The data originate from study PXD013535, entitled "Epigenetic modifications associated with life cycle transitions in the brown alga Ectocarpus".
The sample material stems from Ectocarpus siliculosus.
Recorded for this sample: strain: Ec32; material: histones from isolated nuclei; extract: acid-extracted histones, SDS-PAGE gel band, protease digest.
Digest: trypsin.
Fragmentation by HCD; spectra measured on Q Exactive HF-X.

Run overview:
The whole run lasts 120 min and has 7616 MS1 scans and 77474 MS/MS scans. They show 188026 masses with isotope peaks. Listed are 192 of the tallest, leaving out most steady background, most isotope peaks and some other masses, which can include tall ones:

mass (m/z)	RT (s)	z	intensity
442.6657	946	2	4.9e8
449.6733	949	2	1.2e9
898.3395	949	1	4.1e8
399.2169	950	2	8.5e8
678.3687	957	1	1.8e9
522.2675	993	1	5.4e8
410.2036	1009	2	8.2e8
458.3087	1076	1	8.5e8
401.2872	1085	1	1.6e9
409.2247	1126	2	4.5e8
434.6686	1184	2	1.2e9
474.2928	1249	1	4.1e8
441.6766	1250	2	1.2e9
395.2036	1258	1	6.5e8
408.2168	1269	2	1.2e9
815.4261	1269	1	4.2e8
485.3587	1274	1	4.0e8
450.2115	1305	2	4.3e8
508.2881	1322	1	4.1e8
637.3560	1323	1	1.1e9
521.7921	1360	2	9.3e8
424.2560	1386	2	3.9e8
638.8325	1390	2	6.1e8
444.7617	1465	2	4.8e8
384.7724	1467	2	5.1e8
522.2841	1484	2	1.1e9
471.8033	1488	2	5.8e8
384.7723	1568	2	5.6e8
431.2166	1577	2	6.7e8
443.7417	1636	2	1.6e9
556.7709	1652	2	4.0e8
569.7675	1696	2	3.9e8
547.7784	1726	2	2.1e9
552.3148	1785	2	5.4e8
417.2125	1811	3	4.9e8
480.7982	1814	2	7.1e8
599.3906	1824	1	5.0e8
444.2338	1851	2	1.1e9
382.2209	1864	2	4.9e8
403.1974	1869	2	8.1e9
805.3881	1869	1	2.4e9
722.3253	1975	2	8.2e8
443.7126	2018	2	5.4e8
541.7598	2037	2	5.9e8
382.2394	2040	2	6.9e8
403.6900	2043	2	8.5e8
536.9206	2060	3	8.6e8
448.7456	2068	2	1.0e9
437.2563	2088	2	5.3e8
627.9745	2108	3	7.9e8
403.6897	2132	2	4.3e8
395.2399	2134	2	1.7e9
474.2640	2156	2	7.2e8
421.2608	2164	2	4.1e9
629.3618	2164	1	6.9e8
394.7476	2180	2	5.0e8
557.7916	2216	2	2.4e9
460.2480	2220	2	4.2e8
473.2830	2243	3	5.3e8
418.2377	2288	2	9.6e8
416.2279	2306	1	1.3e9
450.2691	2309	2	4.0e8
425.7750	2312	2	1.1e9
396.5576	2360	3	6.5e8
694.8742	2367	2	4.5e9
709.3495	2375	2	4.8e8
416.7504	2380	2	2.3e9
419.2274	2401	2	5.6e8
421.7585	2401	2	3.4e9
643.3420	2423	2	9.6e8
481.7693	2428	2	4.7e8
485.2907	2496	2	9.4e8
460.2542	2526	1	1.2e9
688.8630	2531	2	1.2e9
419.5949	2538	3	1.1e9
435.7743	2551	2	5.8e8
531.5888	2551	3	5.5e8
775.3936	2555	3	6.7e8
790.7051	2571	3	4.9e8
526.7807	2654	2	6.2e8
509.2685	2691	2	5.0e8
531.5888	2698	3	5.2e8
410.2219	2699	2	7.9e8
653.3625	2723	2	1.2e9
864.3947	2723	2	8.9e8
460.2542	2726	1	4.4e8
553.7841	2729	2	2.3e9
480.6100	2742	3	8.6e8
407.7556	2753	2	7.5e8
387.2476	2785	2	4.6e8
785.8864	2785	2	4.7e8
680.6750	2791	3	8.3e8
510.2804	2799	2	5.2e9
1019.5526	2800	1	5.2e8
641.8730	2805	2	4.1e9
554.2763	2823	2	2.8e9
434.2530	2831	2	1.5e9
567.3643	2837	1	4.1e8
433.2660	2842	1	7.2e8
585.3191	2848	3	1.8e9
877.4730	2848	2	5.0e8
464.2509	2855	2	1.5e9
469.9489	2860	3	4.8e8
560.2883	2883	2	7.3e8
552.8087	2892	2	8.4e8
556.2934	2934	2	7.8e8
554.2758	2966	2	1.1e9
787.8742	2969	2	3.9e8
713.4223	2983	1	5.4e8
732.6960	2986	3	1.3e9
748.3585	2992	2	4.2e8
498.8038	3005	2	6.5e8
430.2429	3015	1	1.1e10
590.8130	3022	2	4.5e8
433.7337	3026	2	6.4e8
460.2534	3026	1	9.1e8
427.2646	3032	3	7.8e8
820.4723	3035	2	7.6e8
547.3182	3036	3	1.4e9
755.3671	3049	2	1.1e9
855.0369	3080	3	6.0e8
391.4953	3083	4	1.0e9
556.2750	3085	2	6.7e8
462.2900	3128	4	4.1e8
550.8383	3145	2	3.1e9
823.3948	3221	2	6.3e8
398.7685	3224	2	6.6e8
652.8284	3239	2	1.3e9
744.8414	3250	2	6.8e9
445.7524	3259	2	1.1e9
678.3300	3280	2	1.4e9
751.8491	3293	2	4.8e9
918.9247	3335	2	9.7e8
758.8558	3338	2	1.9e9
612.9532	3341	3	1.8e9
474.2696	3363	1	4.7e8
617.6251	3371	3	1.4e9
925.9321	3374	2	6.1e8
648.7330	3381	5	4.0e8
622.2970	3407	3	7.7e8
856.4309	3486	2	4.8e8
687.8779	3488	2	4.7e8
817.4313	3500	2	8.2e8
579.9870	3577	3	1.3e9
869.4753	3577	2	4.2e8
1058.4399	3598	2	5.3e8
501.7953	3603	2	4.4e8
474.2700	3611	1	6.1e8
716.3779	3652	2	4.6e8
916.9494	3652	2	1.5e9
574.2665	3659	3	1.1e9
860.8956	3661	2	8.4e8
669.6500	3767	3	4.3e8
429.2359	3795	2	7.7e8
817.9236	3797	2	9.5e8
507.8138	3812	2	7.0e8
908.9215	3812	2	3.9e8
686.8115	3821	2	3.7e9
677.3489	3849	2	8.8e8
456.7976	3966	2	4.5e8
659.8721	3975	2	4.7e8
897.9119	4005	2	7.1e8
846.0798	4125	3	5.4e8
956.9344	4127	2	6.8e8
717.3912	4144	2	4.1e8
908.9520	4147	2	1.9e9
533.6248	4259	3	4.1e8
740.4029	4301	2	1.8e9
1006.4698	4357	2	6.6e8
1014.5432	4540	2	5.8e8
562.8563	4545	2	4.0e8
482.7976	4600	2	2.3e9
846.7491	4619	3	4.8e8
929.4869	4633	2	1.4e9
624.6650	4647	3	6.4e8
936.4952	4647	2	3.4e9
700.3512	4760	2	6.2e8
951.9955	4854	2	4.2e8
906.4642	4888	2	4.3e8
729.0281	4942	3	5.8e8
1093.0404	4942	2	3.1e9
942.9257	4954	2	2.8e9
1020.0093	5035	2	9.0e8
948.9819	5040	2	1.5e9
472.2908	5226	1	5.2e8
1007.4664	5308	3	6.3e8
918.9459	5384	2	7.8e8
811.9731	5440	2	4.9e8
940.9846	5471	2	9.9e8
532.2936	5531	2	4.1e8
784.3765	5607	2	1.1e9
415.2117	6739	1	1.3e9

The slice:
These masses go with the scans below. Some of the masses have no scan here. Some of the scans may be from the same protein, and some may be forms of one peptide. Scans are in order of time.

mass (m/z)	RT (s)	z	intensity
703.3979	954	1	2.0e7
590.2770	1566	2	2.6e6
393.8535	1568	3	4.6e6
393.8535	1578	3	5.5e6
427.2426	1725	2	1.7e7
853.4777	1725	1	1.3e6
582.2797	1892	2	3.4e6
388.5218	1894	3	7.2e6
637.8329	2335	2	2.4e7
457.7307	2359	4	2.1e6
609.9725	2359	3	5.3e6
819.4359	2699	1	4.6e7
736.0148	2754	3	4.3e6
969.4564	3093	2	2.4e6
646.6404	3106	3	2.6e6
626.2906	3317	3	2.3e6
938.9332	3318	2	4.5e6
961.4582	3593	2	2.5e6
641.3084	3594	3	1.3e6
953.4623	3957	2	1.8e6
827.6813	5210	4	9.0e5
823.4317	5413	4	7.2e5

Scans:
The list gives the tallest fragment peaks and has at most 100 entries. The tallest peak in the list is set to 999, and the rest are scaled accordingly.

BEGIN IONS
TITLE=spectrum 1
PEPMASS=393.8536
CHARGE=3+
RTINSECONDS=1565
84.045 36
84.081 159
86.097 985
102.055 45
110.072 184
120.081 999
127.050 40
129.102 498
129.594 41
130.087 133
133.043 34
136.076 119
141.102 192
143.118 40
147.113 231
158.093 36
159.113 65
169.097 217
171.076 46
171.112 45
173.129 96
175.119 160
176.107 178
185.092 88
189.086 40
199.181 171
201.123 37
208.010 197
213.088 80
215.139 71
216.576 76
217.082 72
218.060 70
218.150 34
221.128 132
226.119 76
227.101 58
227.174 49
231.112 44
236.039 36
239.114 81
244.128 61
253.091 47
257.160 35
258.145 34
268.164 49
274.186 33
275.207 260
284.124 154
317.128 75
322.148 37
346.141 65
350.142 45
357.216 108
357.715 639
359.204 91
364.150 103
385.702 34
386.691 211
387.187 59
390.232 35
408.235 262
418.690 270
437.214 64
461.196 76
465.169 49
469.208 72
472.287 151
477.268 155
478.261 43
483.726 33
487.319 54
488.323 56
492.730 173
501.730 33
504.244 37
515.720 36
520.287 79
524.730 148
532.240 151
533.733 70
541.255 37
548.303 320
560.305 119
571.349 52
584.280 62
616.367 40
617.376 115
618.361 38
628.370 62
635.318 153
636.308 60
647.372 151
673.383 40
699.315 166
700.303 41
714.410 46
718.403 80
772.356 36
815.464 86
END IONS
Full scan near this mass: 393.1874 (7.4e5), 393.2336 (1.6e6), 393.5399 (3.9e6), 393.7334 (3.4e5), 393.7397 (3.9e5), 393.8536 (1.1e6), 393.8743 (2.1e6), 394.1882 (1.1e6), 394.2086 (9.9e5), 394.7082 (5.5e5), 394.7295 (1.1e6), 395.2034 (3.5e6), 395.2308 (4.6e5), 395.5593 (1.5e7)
Proposed sequence: IETHDYM[+15.9949]VR (near certain)
Fragment matches: immonium E-H2O at 84.045, immonium L/I at 86.097, immonium E at 102.055, immonium H at 110.072, immonium Y at 136.076, y1-NH3 at 158.093, y1 at 175.119, a2 at 215.139, y2-NH3 at 257.160, y2 at 274.186, y6-CH4SO²⁺ at 386.691, y6²⁺ at 418.690, y7-CH4SO²⁺ at 437.214, y7²⁺ at 469.208, y8-CH4SO²⁺ at 501.730, y4-CH4SO at 520.287, y8-H2O²⁺ at 524.730, y8²⁺ at 533.733, y4 at 584.280, y5 at 699.315
Looks chimeric with: FTDPAVASDKK (3+, m/z 393.54): y1 at 147.113, y2 at 275.207, b3 at 364.150, y3 at 390.232, y4 at 477.268, b5 at 532.240, y5 at 548.303, y6 at 647.372, y7 at 718.403, y8 at 815.464

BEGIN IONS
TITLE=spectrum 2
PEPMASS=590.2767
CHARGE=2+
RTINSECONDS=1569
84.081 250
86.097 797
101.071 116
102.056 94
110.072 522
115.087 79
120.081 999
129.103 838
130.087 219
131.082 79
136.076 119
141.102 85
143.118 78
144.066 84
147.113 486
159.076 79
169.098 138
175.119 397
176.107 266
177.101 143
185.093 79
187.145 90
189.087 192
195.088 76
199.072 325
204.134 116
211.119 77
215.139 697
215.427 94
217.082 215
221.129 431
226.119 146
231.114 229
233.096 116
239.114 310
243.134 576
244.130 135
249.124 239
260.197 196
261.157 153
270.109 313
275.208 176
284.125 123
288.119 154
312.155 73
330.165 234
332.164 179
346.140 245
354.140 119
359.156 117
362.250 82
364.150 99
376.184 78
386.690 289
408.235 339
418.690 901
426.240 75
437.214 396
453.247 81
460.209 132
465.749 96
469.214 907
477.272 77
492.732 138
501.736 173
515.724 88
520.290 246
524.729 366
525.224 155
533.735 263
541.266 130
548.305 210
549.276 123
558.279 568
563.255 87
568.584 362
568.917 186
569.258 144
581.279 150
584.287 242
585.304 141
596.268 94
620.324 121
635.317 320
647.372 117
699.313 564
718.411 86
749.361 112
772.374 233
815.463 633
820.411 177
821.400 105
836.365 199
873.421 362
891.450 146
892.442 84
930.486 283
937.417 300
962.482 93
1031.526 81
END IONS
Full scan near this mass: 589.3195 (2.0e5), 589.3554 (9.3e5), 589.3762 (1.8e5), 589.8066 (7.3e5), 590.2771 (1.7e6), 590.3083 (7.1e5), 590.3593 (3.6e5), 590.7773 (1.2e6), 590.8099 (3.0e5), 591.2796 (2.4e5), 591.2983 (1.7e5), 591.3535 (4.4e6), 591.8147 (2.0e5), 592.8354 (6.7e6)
The same neutral mass as scan 1, in a different charge state and at about the same time. The peaks in common include that scan's y1, y4, y5, y6²⁺, y7²⁺ and y8²⁺.
Proposed sequence: IETHDYM[+15.9949]VR (near certain)
Fragment matches: immonium L/I at 86.097, immonium E at 102.056, immonium H at 110.072, immonium Y at 136.076, y1 at 175.119, a2 at 215.139, b2 at 243.134, int. THD at 354.140, y6-CH4SO²⁺ at 386.690, y6²⁺ at 418.690, y7-CH4SO²⁺ at 437.214, y7-H2O²⁺ at 460.209, y7²⁺ at 469.214, y8-CH4SO²⁺ at 501.736, y4-CH4SO at 520.290, y8-H2O²⁺ at 524.729, y8-NH3²⁺ at 525.224, y8²⁺ at 533.735, p-CH4SO²⁺ at 558.279, y4 at 584.287, b5 at 596.268, y5-CH4SO at 635.317, y5 at 699.313, y6-CH4SO at 772.374, y6 at 836.365, y7-CH4SO at 873.421, y7 at 937.417
Looks chimeric with: FTDPAVASDKK (2+, m/z 589.81): y1 at 147.113, b2 at 249.124, y2 at 275.208, b3 at 364.150, y5 at 548.305, y6 at 647.372, y7 at 718.411, y8 at 815.463, y9 at 930.486

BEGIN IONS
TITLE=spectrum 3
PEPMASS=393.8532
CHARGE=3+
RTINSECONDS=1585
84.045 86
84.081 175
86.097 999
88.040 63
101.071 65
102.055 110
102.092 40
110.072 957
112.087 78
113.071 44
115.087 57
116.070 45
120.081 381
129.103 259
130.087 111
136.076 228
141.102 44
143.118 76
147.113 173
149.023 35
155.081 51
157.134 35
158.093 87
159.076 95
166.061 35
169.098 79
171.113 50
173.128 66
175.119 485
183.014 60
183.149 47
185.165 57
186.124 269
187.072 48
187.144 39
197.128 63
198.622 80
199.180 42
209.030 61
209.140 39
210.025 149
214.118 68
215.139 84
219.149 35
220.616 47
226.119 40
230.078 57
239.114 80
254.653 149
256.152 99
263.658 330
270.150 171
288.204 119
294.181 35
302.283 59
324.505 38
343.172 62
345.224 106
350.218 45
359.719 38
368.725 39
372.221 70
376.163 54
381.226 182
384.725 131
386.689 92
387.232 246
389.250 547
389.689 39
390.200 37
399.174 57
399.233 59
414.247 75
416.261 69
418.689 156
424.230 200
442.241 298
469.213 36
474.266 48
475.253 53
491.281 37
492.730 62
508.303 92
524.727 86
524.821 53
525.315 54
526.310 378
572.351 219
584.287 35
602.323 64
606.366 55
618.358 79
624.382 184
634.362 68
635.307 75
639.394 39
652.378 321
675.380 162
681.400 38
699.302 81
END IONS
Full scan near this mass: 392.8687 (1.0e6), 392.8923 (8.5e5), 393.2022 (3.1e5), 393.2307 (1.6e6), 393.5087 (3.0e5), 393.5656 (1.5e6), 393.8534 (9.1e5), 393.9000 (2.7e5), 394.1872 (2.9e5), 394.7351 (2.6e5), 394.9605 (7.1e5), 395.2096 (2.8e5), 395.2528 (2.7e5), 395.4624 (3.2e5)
The same neutral mass as scan 2, at another charge and at about the same time. The peaks in common include that scan's y1, y4, y6²⁺ and y7²⁺.
Proposed sequence: IETHDYM[+15.9949]VR (very likely)
Fragment matches: immonium E-H2O at 84.045, immonium L/I at 86.097, immonium D at 88.040, immonium E at 102.055, immonium H at 110.072, immonium R-NH3 at 112.087, immonium Y at 136.076, y1-NH3 at 158.093, y1 at 175.119, a2 at 215.139, y6-CH4SO²⁺ at 386.689, y6²⁺ at 418.689, y7²⁺ at 469.213, y8-H2O²⁺ at 524.727, y4 at 584.287
Looks chimeric with: EGRVPLHTLR (3+, m/z 393.23): b2 at 187.072, y2 at 288.204, b3 at 343.172, y3 at 389.250, b4 at 442.241, y4 at 526.310, y5 at 639.394, b6 at 652.378

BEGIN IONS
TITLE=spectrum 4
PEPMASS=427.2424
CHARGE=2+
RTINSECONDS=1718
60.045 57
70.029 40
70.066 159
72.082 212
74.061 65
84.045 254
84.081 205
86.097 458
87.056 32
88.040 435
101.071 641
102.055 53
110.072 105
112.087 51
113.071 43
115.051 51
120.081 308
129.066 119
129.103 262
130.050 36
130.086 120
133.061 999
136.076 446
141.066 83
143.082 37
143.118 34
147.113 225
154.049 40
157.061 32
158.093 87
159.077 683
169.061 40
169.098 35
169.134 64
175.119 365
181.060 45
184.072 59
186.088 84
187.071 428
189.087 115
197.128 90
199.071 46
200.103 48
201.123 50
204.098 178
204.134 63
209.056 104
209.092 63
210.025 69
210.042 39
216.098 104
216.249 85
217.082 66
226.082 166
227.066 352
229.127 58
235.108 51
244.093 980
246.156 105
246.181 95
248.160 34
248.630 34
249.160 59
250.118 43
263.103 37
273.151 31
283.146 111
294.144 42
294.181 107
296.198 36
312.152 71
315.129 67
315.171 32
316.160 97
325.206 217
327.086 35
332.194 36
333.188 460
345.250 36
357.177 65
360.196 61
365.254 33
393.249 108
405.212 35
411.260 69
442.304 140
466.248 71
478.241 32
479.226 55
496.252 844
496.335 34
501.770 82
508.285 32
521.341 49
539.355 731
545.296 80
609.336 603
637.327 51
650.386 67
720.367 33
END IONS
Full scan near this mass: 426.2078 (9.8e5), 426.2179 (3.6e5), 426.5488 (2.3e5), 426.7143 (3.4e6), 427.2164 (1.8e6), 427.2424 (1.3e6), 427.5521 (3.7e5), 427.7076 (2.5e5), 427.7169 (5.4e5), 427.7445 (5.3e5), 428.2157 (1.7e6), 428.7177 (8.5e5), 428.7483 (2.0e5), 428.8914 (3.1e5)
Proposed sequence: DAQPPVVK (very likely)
Fragment matches: immonium P at 70.066, immonium V at 72.082, immonium Q-NH3 at 84.045, immonium K-NH3 at 84.081, a1 at 88.040, immonium Q at 101.071, y1-H2O at 129.103, y1-NH3 at 130.086, y1 at 147.113, a2 at 159.077, b2-H2O at 169.061, b2 at 187.071, y2 at 246.181, int. PPV at 294.181, int. PVV at 296.198, b3 at 315.129, y3 at 345.250, int. PPVV at 393.249, y4 at 442.304, y5 at 539.355, y6-NH3 at 650.386

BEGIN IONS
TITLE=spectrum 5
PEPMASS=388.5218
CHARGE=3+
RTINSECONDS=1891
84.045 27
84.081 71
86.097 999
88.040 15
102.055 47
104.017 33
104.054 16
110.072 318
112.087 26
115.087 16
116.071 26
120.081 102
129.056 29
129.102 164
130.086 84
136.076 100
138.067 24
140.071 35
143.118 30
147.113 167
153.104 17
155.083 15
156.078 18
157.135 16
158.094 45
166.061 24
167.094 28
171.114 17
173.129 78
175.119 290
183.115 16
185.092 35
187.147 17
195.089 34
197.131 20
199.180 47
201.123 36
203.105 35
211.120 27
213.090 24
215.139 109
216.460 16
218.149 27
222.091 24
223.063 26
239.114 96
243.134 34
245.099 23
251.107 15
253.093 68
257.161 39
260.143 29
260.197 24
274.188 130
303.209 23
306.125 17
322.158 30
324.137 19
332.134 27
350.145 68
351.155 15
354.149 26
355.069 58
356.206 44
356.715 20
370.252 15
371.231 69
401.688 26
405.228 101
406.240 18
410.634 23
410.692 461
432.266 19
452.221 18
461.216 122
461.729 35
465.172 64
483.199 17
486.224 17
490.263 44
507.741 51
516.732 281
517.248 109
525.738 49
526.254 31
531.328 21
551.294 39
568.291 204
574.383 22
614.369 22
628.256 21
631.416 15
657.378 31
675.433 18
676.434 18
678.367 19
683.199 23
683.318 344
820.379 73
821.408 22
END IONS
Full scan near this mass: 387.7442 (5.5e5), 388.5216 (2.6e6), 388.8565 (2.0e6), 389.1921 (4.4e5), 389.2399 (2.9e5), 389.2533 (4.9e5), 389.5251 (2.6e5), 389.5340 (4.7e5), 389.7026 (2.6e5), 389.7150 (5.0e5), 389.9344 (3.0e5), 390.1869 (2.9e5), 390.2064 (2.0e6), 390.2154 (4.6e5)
Against scan 3, the neutral mass is about 15.99 Da lighter. The peaks in common include that scan's y1. Shifted by that mass, divided by the ion's charge: that scan's y4 to 568.291, y6²⁺ to 410.692, y7²⁺ to 461.216.
Proposed sequence: IETHDYMVR (near certain)
Fragment matches: immonium E-H2O at 84.045, immonium L/I at 86.097, immonium D at 88.040, immonium E at 102.055, immonium M at 104.054, immonium H at 110.072, immonium R-NH3 at 112.087, immonium Y at 136.076, y1-NH3 at 158.094, y1 at 175.119, int. TH-CO at 211.120, a2 at 215.139, int. TH at 239.114, b2 at 243.134, int. HD at 253.093, y2-NH3 at 257.161, y2 at 274.188, y6-H2O²⁺ at 401.688, y3 at 405.228, y6²⁺ at 410.692, y7²⁺ at 461.216, b8-H2O²⁺ at 486.224, y8-H2O²⁺ at 516.732, y8²⁺ at 525.738, y4 at 568.291, y5 at 683.318, y6 at 820.379

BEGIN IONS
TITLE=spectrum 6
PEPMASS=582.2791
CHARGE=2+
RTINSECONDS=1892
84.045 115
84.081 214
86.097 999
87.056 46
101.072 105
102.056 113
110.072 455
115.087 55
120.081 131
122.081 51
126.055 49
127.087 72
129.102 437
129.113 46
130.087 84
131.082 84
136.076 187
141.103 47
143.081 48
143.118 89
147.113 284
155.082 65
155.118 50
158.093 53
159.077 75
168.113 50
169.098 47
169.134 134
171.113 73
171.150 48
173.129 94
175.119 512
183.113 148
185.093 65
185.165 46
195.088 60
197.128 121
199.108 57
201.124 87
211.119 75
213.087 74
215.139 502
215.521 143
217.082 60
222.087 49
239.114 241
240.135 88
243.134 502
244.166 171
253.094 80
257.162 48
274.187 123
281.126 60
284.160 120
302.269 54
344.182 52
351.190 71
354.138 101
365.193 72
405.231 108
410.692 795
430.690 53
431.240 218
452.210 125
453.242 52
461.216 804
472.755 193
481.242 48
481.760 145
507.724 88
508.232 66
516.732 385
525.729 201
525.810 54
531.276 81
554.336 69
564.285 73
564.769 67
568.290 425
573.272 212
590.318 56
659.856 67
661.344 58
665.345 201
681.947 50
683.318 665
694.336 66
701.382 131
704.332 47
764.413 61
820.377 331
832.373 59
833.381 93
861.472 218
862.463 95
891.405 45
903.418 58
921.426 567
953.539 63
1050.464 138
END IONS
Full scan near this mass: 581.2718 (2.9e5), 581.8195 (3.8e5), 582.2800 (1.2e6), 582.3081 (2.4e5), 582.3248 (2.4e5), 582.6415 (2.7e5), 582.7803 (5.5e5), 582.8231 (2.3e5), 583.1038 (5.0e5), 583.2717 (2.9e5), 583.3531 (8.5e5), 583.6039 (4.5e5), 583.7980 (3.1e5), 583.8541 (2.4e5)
Same neutral mass as scan 5, in a different charge state and at about the same time. The peaks in common include scan 5's y1, y2, y3, y4, y5, y6, y6²⁺ and y7²⁺.
Proposed sequence: IETHDYMVR (near certain)
Fragment matches: immonium E-H2O at 84.045, immonium L/I at 86.097, immonium E at 102.056, immonium H at 110.072, immonium R at 129.113, immonium Y at 136.076, y1-NH3 at 158.093, y1 at 175.119, int. TH-CO at 211.119, a2 at 215.139, int. TH at 239.114, b2 at 243.134, int. HD at 253.094, y2-NH3 at 257.162, y2 at 274.187, b3 at 344.182, int. THD at 354.138, y3 at 405.231, y6²⁺ at 410.692, y7-H2O²⁺ at 452.210, y7²⁺ at 461.216, b4 at 481.242, y8-H2O²⁺ at 516.732, y4 at 568.290, p-H2O²⁺ at 573.272, y5 at 683.318, y6 at 820.377, y7-H2O at 903.418, y7 at 921.426, y8 at 1050.464

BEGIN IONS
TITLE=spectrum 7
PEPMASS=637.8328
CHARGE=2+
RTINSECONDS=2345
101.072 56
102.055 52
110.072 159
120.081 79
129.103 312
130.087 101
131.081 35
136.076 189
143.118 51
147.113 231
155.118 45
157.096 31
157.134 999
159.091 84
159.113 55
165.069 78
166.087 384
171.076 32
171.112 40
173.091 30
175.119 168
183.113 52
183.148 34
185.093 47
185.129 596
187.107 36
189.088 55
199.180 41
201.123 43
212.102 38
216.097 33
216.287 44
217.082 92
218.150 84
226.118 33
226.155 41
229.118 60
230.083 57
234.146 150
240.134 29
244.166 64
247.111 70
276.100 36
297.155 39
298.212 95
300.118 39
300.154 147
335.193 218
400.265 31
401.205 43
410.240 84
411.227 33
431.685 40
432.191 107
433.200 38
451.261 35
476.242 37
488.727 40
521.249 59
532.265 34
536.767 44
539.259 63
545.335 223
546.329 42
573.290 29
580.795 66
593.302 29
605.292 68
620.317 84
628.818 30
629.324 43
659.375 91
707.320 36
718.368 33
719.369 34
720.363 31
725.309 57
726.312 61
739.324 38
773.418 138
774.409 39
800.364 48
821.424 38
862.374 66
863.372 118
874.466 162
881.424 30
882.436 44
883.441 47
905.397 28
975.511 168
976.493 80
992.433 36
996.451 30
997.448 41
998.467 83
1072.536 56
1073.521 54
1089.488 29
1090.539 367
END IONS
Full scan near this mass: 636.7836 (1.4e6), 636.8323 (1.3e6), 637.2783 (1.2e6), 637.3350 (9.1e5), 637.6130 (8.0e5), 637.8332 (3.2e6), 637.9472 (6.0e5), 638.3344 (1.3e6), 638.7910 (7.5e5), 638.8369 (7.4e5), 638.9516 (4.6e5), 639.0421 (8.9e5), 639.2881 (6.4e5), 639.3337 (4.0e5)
Proposed sequence: ALDTTNNPITSK (near certain)
Fragment matches: y1-H2O at 129.103, y1-NH3 at 130.087, y1 at 147.113, a2 at 157.134, int. TS-H2O at 171.076, b2 at 185.129, int. TS at 189.088, int. LD-CO at 201.123, int. NP at 212.102, int. TN at 216.097, int. DT at 217.082, int. LD at 229.118, y2 at 234.146, b3 at 300.154, y3 at 335.193, b4 at 401.205, y10-H2O²⁺ at 536.767, y5 at 545.335, p-NH3²⁺ at 629.324, y6 at 659.375, y7 at 773.418, y8 at 874.466, y9 at 975.511, y10-H2O at 1072.536, y10-NH3 at 1073.521, y10 at 1090.539

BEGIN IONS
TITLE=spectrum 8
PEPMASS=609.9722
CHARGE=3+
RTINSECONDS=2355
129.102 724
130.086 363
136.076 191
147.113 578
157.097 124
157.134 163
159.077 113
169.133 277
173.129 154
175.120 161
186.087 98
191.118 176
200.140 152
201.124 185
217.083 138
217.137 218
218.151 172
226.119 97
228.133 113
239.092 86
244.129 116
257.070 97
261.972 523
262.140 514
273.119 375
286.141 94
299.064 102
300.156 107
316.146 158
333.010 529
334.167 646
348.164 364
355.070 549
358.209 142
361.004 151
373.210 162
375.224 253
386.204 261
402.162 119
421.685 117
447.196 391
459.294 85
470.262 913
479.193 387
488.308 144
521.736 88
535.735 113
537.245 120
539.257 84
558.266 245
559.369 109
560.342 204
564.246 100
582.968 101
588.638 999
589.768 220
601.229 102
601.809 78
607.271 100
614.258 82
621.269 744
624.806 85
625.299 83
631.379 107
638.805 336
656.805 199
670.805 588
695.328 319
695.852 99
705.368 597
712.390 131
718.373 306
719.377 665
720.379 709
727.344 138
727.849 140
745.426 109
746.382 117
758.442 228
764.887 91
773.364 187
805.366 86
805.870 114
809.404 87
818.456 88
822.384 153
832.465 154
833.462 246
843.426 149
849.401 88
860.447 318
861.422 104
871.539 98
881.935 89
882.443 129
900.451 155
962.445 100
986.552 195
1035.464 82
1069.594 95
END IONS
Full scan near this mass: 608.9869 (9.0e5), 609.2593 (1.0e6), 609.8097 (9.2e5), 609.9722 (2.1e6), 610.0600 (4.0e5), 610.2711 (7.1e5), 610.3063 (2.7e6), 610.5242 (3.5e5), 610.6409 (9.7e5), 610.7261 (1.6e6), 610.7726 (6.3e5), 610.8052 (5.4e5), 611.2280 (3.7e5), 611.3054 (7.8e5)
Proposed sequence: GREQSHM[+15.9949]DLGNVLLDK (near certain)
Fragment matches: y1-H2O at 129.102, y1-NH3 at 130.086, y1 at 147.113, y2-H2O at 244.129, y2 at 262.140, int. DLG at 286.141, b6²⁺ at 348.164, y3 at 375.224, b7²⁺ at 421.685, b8²⁺ at 479.193, y4 at 488.308, b9²⁺ at 535.735, b5 at 558.266, b10²⁺ at 564.246, p-CH4SO³⁺ at 588.638, b11²⁺ at 621.269, b12²⁺ at 670.805, b6 at 695.328, b13²⁺ at 727.344, b13²⁺ iso1 at 727.849, y7 at 758.442, y8 at 871.539, y9 at 986.552, y10-CH4SO at 1069.594

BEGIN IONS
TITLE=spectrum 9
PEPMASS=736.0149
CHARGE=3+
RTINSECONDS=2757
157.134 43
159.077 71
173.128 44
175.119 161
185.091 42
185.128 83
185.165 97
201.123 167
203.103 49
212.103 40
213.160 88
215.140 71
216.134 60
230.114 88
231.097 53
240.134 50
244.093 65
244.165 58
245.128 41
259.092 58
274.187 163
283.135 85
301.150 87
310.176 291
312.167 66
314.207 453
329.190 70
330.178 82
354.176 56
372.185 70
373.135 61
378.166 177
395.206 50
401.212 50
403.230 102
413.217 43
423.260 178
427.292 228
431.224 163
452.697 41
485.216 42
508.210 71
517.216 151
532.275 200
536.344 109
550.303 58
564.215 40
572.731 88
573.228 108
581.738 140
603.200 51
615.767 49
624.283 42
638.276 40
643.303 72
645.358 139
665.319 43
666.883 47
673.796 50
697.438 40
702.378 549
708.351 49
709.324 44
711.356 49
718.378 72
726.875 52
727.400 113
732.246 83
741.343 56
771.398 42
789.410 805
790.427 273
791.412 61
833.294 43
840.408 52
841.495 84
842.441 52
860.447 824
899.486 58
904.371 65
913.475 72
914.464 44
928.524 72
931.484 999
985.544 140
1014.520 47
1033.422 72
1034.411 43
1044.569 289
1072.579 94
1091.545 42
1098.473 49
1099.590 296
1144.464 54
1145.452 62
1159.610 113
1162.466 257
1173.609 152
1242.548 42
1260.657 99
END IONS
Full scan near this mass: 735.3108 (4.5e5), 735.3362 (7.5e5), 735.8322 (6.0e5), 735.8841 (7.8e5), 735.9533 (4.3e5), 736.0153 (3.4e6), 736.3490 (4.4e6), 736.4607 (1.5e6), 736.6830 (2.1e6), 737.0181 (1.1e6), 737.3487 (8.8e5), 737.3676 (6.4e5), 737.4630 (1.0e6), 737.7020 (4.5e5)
Proposed sequence: GGSKTPDM[+15.9949]NEEIAASGIEEVR (near certain)
Fragment matches: int. IA-CO at 157.134, y1 at 175.119, int. IA at 185.128, int. SK at 216.134, int. EE-CO at 231.097, int. NE at 244.093, int. EE at 259.092, y2 at 274.187, b4-H2O at 312.167, b4 at 330.178, int. NEE at 373.135, y7²⁺ at 395.206, y3 at 403.230, b5-H2O at 413.217, b5 at 431.224, b9²⁺ at 452.697, b10-H2O²⁺ at 508.210, b10²⁺ at 517.216, y4 at 532.275, b11-H2O²⁺ at 572.731, b11-NH3²⁺ at 573.228, b11²⁺ at 581.738, b12²⁺ at 638.276, b7 at 643.303, y5 at 645.358, b13²⁺ at 673.796, y6 at 702.378, b14²⁺ at 709.324, int. PDM[+15.9949]NEE at 732.246, y7-H2O at 771.398, y7 at 789.410, y8-H2O at 842.441, y8 at 860.447, y9-H2O at 913.475, y9-NH3 at 914.464, y9 at 931.484, b10 at 1033.422, y10 at 1044.569, b11-CH4SO at 1098.473, b11-H2O at 1144.464, b11-NH3 at 1145.452, b11 at 1162.466, y11 at 1173.609
Looks chimeric with: SAAAAPAAAAAAAAATSR (2+, m/z 735.89): b2 at 159.077, b3 at 230.114, b4 at 301.150, b5 at 372.185, y13 at 1099.590

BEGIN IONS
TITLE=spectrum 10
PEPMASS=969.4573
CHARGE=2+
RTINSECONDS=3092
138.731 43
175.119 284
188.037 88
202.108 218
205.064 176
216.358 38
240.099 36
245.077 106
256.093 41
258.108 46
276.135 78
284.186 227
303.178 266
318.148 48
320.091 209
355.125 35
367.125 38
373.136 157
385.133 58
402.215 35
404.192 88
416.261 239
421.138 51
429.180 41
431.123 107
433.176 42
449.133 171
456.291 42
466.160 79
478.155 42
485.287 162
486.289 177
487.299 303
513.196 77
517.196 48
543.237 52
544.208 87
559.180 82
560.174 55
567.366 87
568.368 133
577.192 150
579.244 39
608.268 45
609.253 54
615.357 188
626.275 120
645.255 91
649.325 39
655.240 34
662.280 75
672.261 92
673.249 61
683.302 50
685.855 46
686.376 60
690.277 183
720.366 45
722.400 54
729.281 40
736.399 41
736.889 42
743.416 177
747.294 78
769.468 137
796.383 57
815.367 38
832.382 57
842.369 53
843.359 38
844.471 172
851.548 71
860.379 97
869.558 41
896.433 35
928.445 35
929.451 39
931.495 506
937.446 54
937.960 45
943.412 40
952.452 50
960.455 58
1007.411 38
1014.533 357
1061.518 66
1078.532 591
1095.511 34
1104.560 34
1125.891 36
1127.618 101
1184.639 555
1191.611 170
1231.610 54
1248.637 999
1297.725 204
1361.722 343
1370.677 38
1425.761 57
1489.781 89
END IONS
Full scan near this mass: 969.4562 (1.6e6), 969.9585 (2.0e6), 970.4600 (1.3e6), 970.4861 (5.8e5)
Proposed sequence: GM[+15.9949]DEQLGIM[+15.9949]STQQALQR (near certain)
Fragment matches: y1 at 175.119, b2 at 205.064, int. EQ-H2O at 240.099, int. DE at 245.077, b3-CH4SO at 256.093, int. EQ at 258.108, y2 at 303.178, int. GIM[+15.9949] at 318.148, b3 at 320.091, int. DEQ-H2O at 355.125, int. DEQ at 373.136, b4-CH4SO at 385.133, y3 at 416.261, a4 at 421.138, b4-H2O at 431.123, b4 at 449.133, y4 at 487.299, b5-CH4SO at 513.196, b5-H2O at 559.180, b5 at 577.192, y5 at 615.357, b6-CH4SO at 626.275, a6 at 662.280, b6-H2O at 672.261, b6-NH3 at 673.249, b7-CH4SO at 683.302, b6 at 690.277, b7-H2O at 729.281, y6 at 743.416, b7 at 747.294, b8-CH4SO at 796.383, a8 at 832.382, b8-H2O at 842.369, b8-NH3 at 843.359, y7 at 844.471, b8 at 860.379, y8 at 931.495, p-H2O²⁺ at 960.455, b9 at 1007.411, y9-CH4SO at 1014.533, y9 at 1078.532, y10-CH4SO at 1127.618, y11-CH4SO at 1184.639, y10 at 1191.611, y11-NH3 at 1231.610, y11 at 1248.637, y12-CH4SO at 1297.725, y12 at 1361.722, y13 at 1489.781

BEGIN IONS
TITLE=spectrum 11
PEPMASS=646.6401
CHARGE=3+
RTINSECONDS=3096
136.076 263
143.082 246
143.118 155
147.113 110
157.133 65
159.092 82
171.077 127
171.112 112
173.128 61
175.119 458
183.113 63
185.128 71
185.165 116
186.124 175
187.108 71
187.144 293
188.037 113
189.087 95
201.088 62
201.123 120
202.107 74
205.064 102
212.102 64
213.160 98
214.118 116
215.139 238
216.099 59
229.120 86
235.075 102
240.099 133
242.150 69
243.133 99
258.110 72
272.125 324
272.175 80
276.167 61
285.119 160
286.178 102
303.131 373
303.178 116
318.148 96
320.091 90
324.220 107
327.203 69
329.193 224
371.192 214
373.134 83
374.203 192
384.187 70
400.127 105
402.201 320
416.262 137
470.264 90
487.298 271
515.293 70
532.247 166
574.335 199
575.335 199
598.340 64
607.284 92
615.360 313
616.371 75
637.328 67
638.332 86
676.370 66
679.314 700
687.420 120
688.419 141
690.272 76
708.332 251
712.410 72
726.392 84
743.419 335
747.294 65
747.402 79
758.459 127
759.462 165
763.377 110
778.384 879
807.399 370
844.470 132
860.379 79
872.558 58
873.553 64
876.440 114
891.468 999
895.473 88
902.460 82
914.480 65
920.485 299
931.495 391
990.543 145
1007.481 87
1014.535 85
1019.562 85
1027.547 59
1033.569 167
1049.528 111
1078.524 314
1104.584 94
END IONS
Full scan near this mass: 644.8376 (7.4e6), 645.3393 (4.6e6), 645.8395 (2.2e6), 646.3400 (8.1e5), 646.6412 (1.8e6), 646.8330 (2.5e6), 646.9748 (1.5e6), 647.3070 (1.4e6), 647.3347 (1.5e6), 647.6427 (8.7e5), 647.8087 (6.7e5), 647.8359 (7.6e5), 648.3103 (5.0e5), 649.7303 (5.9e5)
Same neutral mass as scan 10, in a different charge state and at about the same time. Recurring here: scan 10's y2, y3, y4, y5, y6, y7, y8 and y9.
Proposed sequence: GM[+15.9949]DEQLGIM[+15.9949]STQQALQR (near certain)
Fragment matches: y1 at 175.119, b2 at 205.064, y2 at 303.178, b3 at 320.091, y3 at 416.262, y4-NH3 at 470.264, y4 at 487.298, y5-NH3 at 598.340, y5 at 615.360, b6 at 690.272, y6-NH3 at 726.392, y6 at 743.419, b7 at 747.294, y7 at 844.470, b8 at 860.379, y8-NH3 at 914.480, y8 at 931.495, y9-CH4SO at 1014.535, y9 at 1078.524
Looks chimeric with: TIAMEATEGLTR (2+, m/z 646.83): b2 at 215.139, y2 at 276.167, b3 at 286.178, y7 at 747.402, y8 at 876.440, y9 at 1007.481

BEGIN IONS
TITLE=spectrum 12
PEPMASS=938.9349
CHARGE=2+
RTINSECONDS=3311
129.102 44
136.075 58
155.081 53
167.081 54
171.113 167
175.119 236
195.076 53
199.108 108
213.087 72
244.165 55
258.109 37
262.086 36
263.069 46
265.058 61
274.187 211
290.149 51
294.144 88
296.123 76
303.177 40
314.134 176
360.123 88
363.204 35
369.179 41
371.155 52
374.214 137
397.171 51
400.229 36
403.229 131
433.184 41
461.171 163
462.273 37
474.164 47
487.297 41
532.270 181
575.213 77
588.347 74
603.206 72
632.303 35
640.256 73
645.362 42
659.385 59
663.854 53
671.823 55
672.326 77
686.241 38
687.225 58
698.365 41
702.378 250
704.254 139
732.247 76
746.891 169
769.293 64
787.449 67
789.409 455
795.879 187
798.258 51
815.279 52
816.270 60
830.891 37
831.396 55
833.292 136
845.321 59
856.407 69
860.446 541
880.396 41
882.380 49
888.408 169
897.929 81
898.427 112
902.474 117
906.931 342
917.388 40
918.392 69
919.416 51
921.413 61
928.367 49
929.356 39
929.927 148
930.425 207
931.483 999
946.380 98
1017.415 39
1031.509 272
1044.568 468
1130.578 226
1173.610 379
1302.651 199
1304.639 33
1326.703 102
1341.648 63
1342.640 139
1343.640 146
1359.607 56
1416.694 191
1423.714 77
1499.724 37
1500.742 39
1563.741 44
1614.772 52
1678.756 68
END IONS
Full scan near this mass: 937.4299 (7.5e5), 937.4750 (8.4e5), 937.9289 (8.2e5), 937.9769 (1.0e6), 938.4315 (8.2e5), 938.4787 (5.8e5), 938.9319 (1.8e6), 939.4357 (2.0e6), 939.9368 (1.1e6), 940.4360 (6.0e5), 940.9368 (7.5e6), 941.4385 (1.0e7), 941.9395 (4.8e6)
Compared with scan 9, the neutral mass is about 329.17 Da lighter. Recurring here: that scan's y4, y5, y6, y7, y8, y9, y10 and y11. Moved by the same mass: scan 9's b7 to 314.134 (b3 here), b10 to 704.254 (b6 here), b11 to 833.292 (b7 here).
Proposed sequence: TPDM[+15.9949]NEEIAASGIEEVR (near certain)
Fragment matches: a2 at 171.113, y1 at 175.119, b2 at 199.108, int. PD at 213.087, int. M[+15.9949]N at 262.086, int. DM[+15.9949] at 263.069, y2 at 274.187, b3-H2O at 296.123, b3 at 314.134, int. PDM[+15.9949] at 360.123, b4-CH4SO at 397.171, y3 at 403.229, b4 at 461.171, int. PDM[+15.9949]N at 474.164, y4 at 532.270, b5 at 575.213, int. PDM[+15.9949]NE at 603.206, b6-CH4SO at 640.256, y5 at 645.362, b6-H2O at 686.241, b6-NH3 at 687.225, y6 at 702.378, b6 at 704.254, int. PDM[+15.9949]NEE at 732.247, b7-CH4SO at 769.293, y7 at 789.409, b7-H2O at 815.279, b7-NH3 at 816.270, b7 at 833.292, y16-CH4SO²⁺ at 856.407, y8 at 860.446, b8-CH4SO at 882.380, y16²⁺ at 888.408, p-CH4SO²⁺ at 906.931, a8 at 918.392, b8-H2O at 928.367, b8-NH3 at 929.356, p-H2O²⁺ at 929.927, p-NH3²⁺ at 930.425, y9 at 931.483, b8 at 946.380, b9 at 1017.415, y10 at 1044.568, y11 at 1173.610, y12 at 1302.651, y13 at 1416.694, y14-CH4SO at 1499.724, y14 at 1563.741, y15 at 1678.756

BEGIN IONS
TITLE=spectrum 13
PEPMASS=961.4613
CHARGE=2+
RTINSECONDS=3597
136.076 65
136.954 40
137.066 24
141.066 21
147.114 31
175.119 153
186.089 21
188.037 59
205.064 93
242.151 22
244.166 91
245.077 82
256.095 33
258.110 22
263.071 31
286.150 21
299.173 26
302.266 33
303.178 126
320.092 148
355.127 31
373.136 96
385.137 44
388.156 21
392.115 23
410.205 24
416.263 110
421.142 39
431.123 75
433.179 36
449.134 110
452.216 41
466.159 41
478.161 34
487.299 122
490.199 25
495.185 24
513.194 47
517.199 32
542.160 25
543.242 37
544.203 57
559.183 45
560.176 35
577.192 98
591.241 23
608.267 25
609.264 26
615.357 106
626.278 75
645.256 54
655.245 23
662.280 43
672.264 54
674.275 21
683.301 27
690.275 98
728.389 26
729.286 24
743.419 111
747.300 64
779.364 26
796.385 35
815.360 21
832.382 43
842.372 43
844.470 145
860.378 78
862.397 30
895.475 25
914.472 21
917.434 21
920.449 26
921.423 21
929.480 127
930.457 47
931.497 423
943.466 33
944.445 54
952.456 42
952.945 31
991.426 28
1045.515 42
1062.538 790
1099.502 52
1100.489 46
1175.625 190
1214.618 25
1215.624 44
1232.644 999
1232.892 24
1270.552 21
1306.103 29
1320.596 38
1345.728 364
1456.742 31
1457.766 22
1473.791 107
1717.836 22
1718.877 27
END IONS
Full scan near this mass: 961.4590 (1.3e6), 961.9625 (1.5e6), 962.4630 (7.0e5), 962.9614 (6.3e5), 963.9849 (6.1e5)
Against scan 11, the neutral mass is about 15.99 Da lighter. Recurring here: scan 11's y1, y2, y3, y4, y5, y6, y7 and y8. Moved by the same mass: scan 11's y9 to 1062.538.
Proposed sequence: GM[+15.9949]DEQLGIMSTQQALQR (near certain)
Fragment matches: b2-CH4SO at 141.066, y1 at 175.119, b2 at 205.064, int. QL at 242.151, int. DE at 245.077, b3-CH4SO at 256.095, int. EQ at 258.110, int. M[+15.9949]D at 263.071, y2-NH3 at 286.150, int. QLG at 299.173, y2 at 303.178, b3 at 320.092, int. DEQ-H2O at 355.127, int. DEQ at 373.136, b4-CH4SO at 385.137, int. M[+15.9949]DE at 392.115, y3 at 416.263, a4 at 421.142, b4-H2O at 431.123, b4 at 449.134, y4 at 487.299, b5-CH4SO at 513.194, b5-H2O at 559.183, b5 at 577.192, y5 at 615.357, b6-CH4SO at 626.278, a6 at 662.280, b6-H2O at 672.264, b7-CH4SO at 683.301, b6 at 690.275, y13-H2O²⁺ at 728.389, b7-H2O at 729.286, y6 at 743.419, b7 at 747.300, b8-CH4SO at 796.385, b8-H2O at 842.372, y7 at 844.470, b8 at 860.378, y8-NH3 at 914.472, y8 at 931.497, p-H2O²⁺ at 952.456, p-NH3²⁺ at 952.945, b9 at 991.426, y9-NH3 at 1045.515, y9 at 1062.538, y10 at 1175.625, y11-NH3 at 1215.624, y11 at 1232.644, y12 at 1345.728, y13 at 1473.791

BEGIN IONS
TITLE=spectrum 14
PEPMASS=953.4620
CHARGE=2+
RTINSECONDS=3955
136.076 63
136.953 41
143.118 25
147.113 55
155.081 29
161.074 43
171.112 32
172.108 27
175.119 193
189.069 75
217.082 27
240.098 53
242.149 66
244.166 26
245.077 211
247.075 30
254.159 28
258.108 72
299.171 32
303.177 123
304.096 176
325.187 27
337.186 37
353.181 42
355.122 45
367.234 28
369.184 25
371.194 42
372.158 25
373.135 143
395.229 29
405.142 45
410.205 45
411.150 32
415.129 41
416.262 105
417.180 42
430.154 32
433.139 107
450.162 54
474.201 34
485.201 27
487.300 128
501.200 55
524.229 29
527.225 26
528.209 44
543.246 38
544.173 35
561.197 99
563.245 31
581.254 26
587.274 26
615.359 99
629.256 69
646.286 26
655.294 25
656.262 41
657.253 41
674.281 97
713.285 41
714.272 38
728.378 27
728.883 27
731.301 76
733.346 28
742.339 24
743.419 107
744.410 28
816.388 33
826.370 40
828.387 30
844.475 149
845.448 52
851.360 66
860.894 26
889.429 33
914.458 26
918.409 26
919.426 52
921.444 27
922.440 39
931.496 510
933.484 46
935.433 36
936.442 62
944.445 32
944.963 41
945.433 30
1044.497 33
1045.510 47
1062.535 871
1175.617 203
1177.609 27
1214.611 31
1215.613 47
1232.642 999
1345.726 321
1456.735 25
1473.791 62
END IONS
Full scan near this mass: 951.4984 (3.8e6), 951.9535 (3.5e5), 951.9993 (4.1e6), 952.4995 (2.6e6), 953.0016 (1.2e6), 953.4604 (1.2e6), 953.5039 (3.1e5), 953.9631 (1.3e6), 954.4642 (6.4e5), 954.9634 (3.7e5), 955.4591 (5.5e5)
Against scan 13, the neutral mass is about 16.00 Da lighter. Shared peaks include that scan's y5, y6, y8, y9, y10, y11, y12 and y13. Shifted by that mass: scan 13's b2 to 189.069, b3 to 304.096, b4 to 433.139, b5 to 561.197, b6 to 674.281.
Proposed sequence: GMDEQLGIMSTQQALQR (near certain)
Fragment matches: int. LG-CO at 143.118, a2 at 161.074, int. LG at 171.112, y1 at 175.119, b2 at 189.069, int. DE-CO at 217.082, int. EQ-H2O at 240.098, int. QL at 242.149, int. DE at 245.077, int. MD at 247.075, int. EQ at 258.108, int. QLG at 299.171, y2 at 303.177, b3 at 304.096, int. EQL-H2O at 353.181, int. DEQ-H2O at 355.122, int. EQL at 371.194, int. DEQ at 373.135, a4 at 405.142, b4-H2O at 415.129, y3 at 416.262, b4 at 433.139, y4 at 487.300, b5-NH3 at 544.173, b5 at 561.197, y5 at 615.359, a6 at 646.286, b6-NH3 at 657.253, b6 at 674.281, b7-H2O at 713.285, b7-NH3 at 714.272, y13-NH3²⁺ at 728.883, b7 at 731.301, y6 at 743.419, b8-H2O at 826.370, y8 at 931.496, y9-NH3 at 1045.510, y9 at 1062.535, y10 at 1175.617, y11-NH3 at 1215.613, y11 at 1232.642, y12 at 1345.726, y13 at 1473.791

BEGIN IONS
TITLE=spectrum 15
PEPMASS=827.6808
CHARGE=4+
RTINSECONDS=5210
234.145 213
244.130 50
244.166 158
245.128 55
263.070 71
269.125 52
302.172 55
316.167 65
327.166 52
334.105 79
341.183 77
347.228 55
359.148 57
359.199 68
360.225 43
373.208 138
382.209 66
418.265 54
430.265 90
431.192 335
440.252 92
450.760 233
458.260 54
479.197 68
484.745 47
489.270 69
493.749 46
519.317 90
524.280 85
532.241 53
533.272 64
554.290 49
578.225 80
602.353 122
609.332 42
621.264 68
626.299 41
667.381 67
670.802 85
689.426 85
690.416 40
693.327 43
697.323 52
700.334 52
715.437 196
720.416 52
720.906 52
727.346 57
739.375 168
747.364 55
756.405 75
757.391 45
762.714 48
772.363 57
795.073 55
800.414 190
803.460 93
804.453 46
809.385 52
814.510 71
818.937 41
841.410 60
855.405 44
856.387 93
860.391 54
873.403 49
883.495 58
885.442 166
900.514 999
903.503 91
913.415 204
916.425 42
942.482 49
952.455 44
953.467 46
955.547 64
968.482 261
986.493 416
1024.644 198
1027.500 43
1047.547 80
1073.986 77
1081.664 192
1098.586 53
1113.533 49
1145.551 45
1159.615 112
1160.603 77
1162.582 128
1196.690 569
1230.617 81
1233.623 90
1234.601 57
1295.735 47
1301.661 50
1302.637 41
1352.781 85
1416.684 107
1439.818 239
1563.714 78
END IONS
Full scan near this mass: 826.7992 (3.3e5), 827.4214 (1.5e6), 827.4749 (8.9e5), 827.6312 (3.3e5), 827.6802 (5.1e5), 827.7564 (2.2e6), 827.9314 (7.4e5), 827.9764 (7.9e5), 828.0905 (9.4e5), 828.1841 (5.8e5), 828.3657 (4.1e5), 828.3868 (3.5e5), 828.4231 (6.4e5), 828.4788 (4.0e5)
Proposed sequence: GREQSHM[+15.9949]DLGNVLLDKVTNDLEGLALVEPK picked at isotope +1 (likely); alternatively GREQSH[+15.9949]MDLGNVLLDKVTNDLEGLALVEPK picked at isotope +1 (long shot)
The peaks do not settle the modification site.
Fragment matches for the first candidate: y2 at 244.166, y3 at 373.208, b8²⁺ at 479.197, b11²⁺ at 621.264, b12²⁺ at 670.802, b13²⁺ at 727.346, y15-H2O²⁺ at 804.453, b15²⁺ at 841.410, y9 at 955.547

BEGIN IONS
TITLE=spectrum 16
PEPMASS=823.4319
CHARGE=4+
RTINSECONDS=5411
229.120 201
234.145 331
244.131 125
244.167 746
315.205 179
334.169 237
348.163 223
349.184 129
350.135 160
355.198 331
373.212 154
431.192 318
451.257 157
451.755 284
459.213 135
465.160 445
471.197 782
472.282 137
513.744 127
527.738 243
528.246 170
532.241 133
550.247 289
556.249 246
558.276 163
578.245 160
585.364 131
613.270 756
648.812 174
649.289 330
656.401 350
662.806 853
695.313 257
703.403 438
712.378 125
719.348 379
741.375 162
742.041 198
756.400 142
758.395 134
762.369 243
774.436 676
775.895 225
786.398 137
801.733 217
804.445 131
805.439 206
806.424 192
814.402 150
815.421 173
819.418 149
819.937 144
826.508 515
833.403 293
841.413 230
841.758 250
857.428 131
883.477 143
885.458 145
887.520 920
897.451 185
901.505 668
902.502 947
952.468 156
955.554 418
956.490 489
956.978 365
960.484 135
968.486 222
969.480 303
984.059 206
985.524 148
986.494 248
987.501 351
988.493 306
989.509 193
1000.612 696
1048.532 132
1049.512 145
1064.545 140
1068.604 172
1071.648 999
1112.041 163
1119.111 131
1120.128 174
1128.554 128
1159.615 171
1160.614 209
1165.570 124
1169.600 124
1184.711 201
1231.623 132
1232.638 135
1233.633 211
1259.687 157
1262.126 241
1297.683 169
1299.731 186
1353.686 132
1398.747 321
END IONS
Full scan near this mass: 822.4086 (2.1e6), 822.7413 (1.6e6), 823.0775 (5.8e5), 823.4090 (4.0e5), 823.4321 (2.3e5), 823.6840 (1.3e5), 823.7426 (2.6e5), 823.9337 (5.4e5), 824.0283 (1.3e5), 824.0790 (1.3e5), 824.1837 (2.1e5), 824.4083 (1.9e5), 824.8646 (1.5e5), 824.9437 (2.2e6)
Proposed sequence: GREQSHMDLGNVLLDKVTNDLEGLALVEPK (near certain)
Fragment matches: y2 at 244.167, b6²⁺ at 348.163, y3-H2O at 355.198, y3 at 373.212, b8²⁺ at 471.197, y4 at 472.282, b9²⁺ at 527.738, b10²⁺ at 556.249, y5 at 585.364, b11²⁺ at 613.270, y6 at 656.401, b12²⁺ at 662.806, b6 at 695.313, b13²⁺ at 719.348, b14²⁺ at 775.895, y15-H2O²⁺ at 804.445, y8 at 826.508, b15²⁺ at 833.403, b23³⁺ at 841.413, b16²⁺ at 897.451, y9 at 955.554, y18²⁺ at 984.059, b18-H2O²⁺ at 988.493, b20²⁺ at 1112.041, y21²⁺ at 1119.111, y12 at 1297.683, b25²⁺ at 1353.686, y13 at 1398.747

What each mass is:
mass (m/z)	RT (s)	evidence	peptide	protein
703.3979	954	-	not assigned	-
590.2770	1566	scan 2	IETHDYM[+15.9949]VR	Translation initiation factor IF-3 (D8LS76)
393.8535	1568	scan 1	IETHDYM[+15.9949]VR	Translation initiation factor IF-3 (D8LS76)
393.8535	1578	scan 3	IETHDYM[+15.9949]VR	Translation initiation factor IF-3 (D8LS76)
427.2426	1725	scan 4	DAQPPVVK	Translation initiation factor IF-3 (D8LS76)
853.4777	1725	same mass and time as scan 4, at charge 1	DAQPPVVK	Translation initiation factor IF-3 (D8LS76)
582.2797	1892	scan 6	IETHDYMVR	Translation initiation factor IF-3 (D8LS76)
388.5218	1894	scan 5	IETHDYMVR	Translation initiation factor IF-3 (D8LS76)
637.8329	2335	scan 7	ALDTTNNPITSK	Translation initiation factor IF-3 (D8LS76)
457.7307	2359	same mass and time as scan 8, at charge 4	GREQSHM[+15.9949]DLGNVLLDK	Translation initiation factor IF-3 (D8LS76)
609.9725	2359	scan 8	GREQSHM[+15.9949]DLGNVLLDK	Translation initiation factor IF-3 (D8LS76)
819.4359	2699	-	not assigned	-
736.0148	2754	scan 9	GGSKTPDM[+15.9949]NEEIAASGIEEVR	Translation initiation factor IF-3 (D8LS76)
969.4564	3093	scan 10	GM[+15.9949]DEQLGIM[+15.9949]STQQALQR	Translation initiation factor IF-3 (D8LS76)
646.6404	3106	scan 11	GM[+15.9949]DEQLGIM[+15.9949]STQQALQR	Translation initiation factor IF-3 (D8LS76)
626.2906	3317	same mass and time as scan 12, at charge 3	TPDM[+15.9949]NEEIAASGIEEVR	Translation initiation factor IF-3 (D8LS76)
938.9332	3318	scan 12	TPDM[+15.9949]NEEIAASGIEEVR	Translation initiation factor IF-3 (D8LS76)
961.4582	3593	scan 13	GM[+15.9949]DEQLGIMSTQQALQR	Translation initiation factor IF-3 (D8LS76)
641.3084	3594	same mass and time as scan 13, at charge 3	GM[+15.9949]DEQLGIMSTQQALQR	Translation initiation factor IF-3 (D8LS76)
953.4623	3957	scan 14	GMDEQLGIMSTQQALQR	Translation initiation factor IF-3 (D8LS76)
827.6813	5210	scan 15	GREQSHM[+15.9949]DLGNVLLDKVTNDLEGLALVEPK picked at isotope +1 (site uncertain)	Translation initiation factor IF-3 (D8LS76)
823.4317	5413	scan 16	GREQSHMDLGNVLLDKVTNDLEGLALVEPK	Translation initiation factor IF-3 (D8LS76)

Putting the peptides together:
- Scans 1, 2, 3, 4, 5, 6, 7, 8, 9, 10, 11, 12, 13, 14, 15 and 16: 8 peptides of Translation initiation factor IF-3 (Esi_0070_0072, D8LS76). These scans cover residues 92-103, 112-132, 139-155, 169-176, 212-220 and 242-271 of its 288 residues.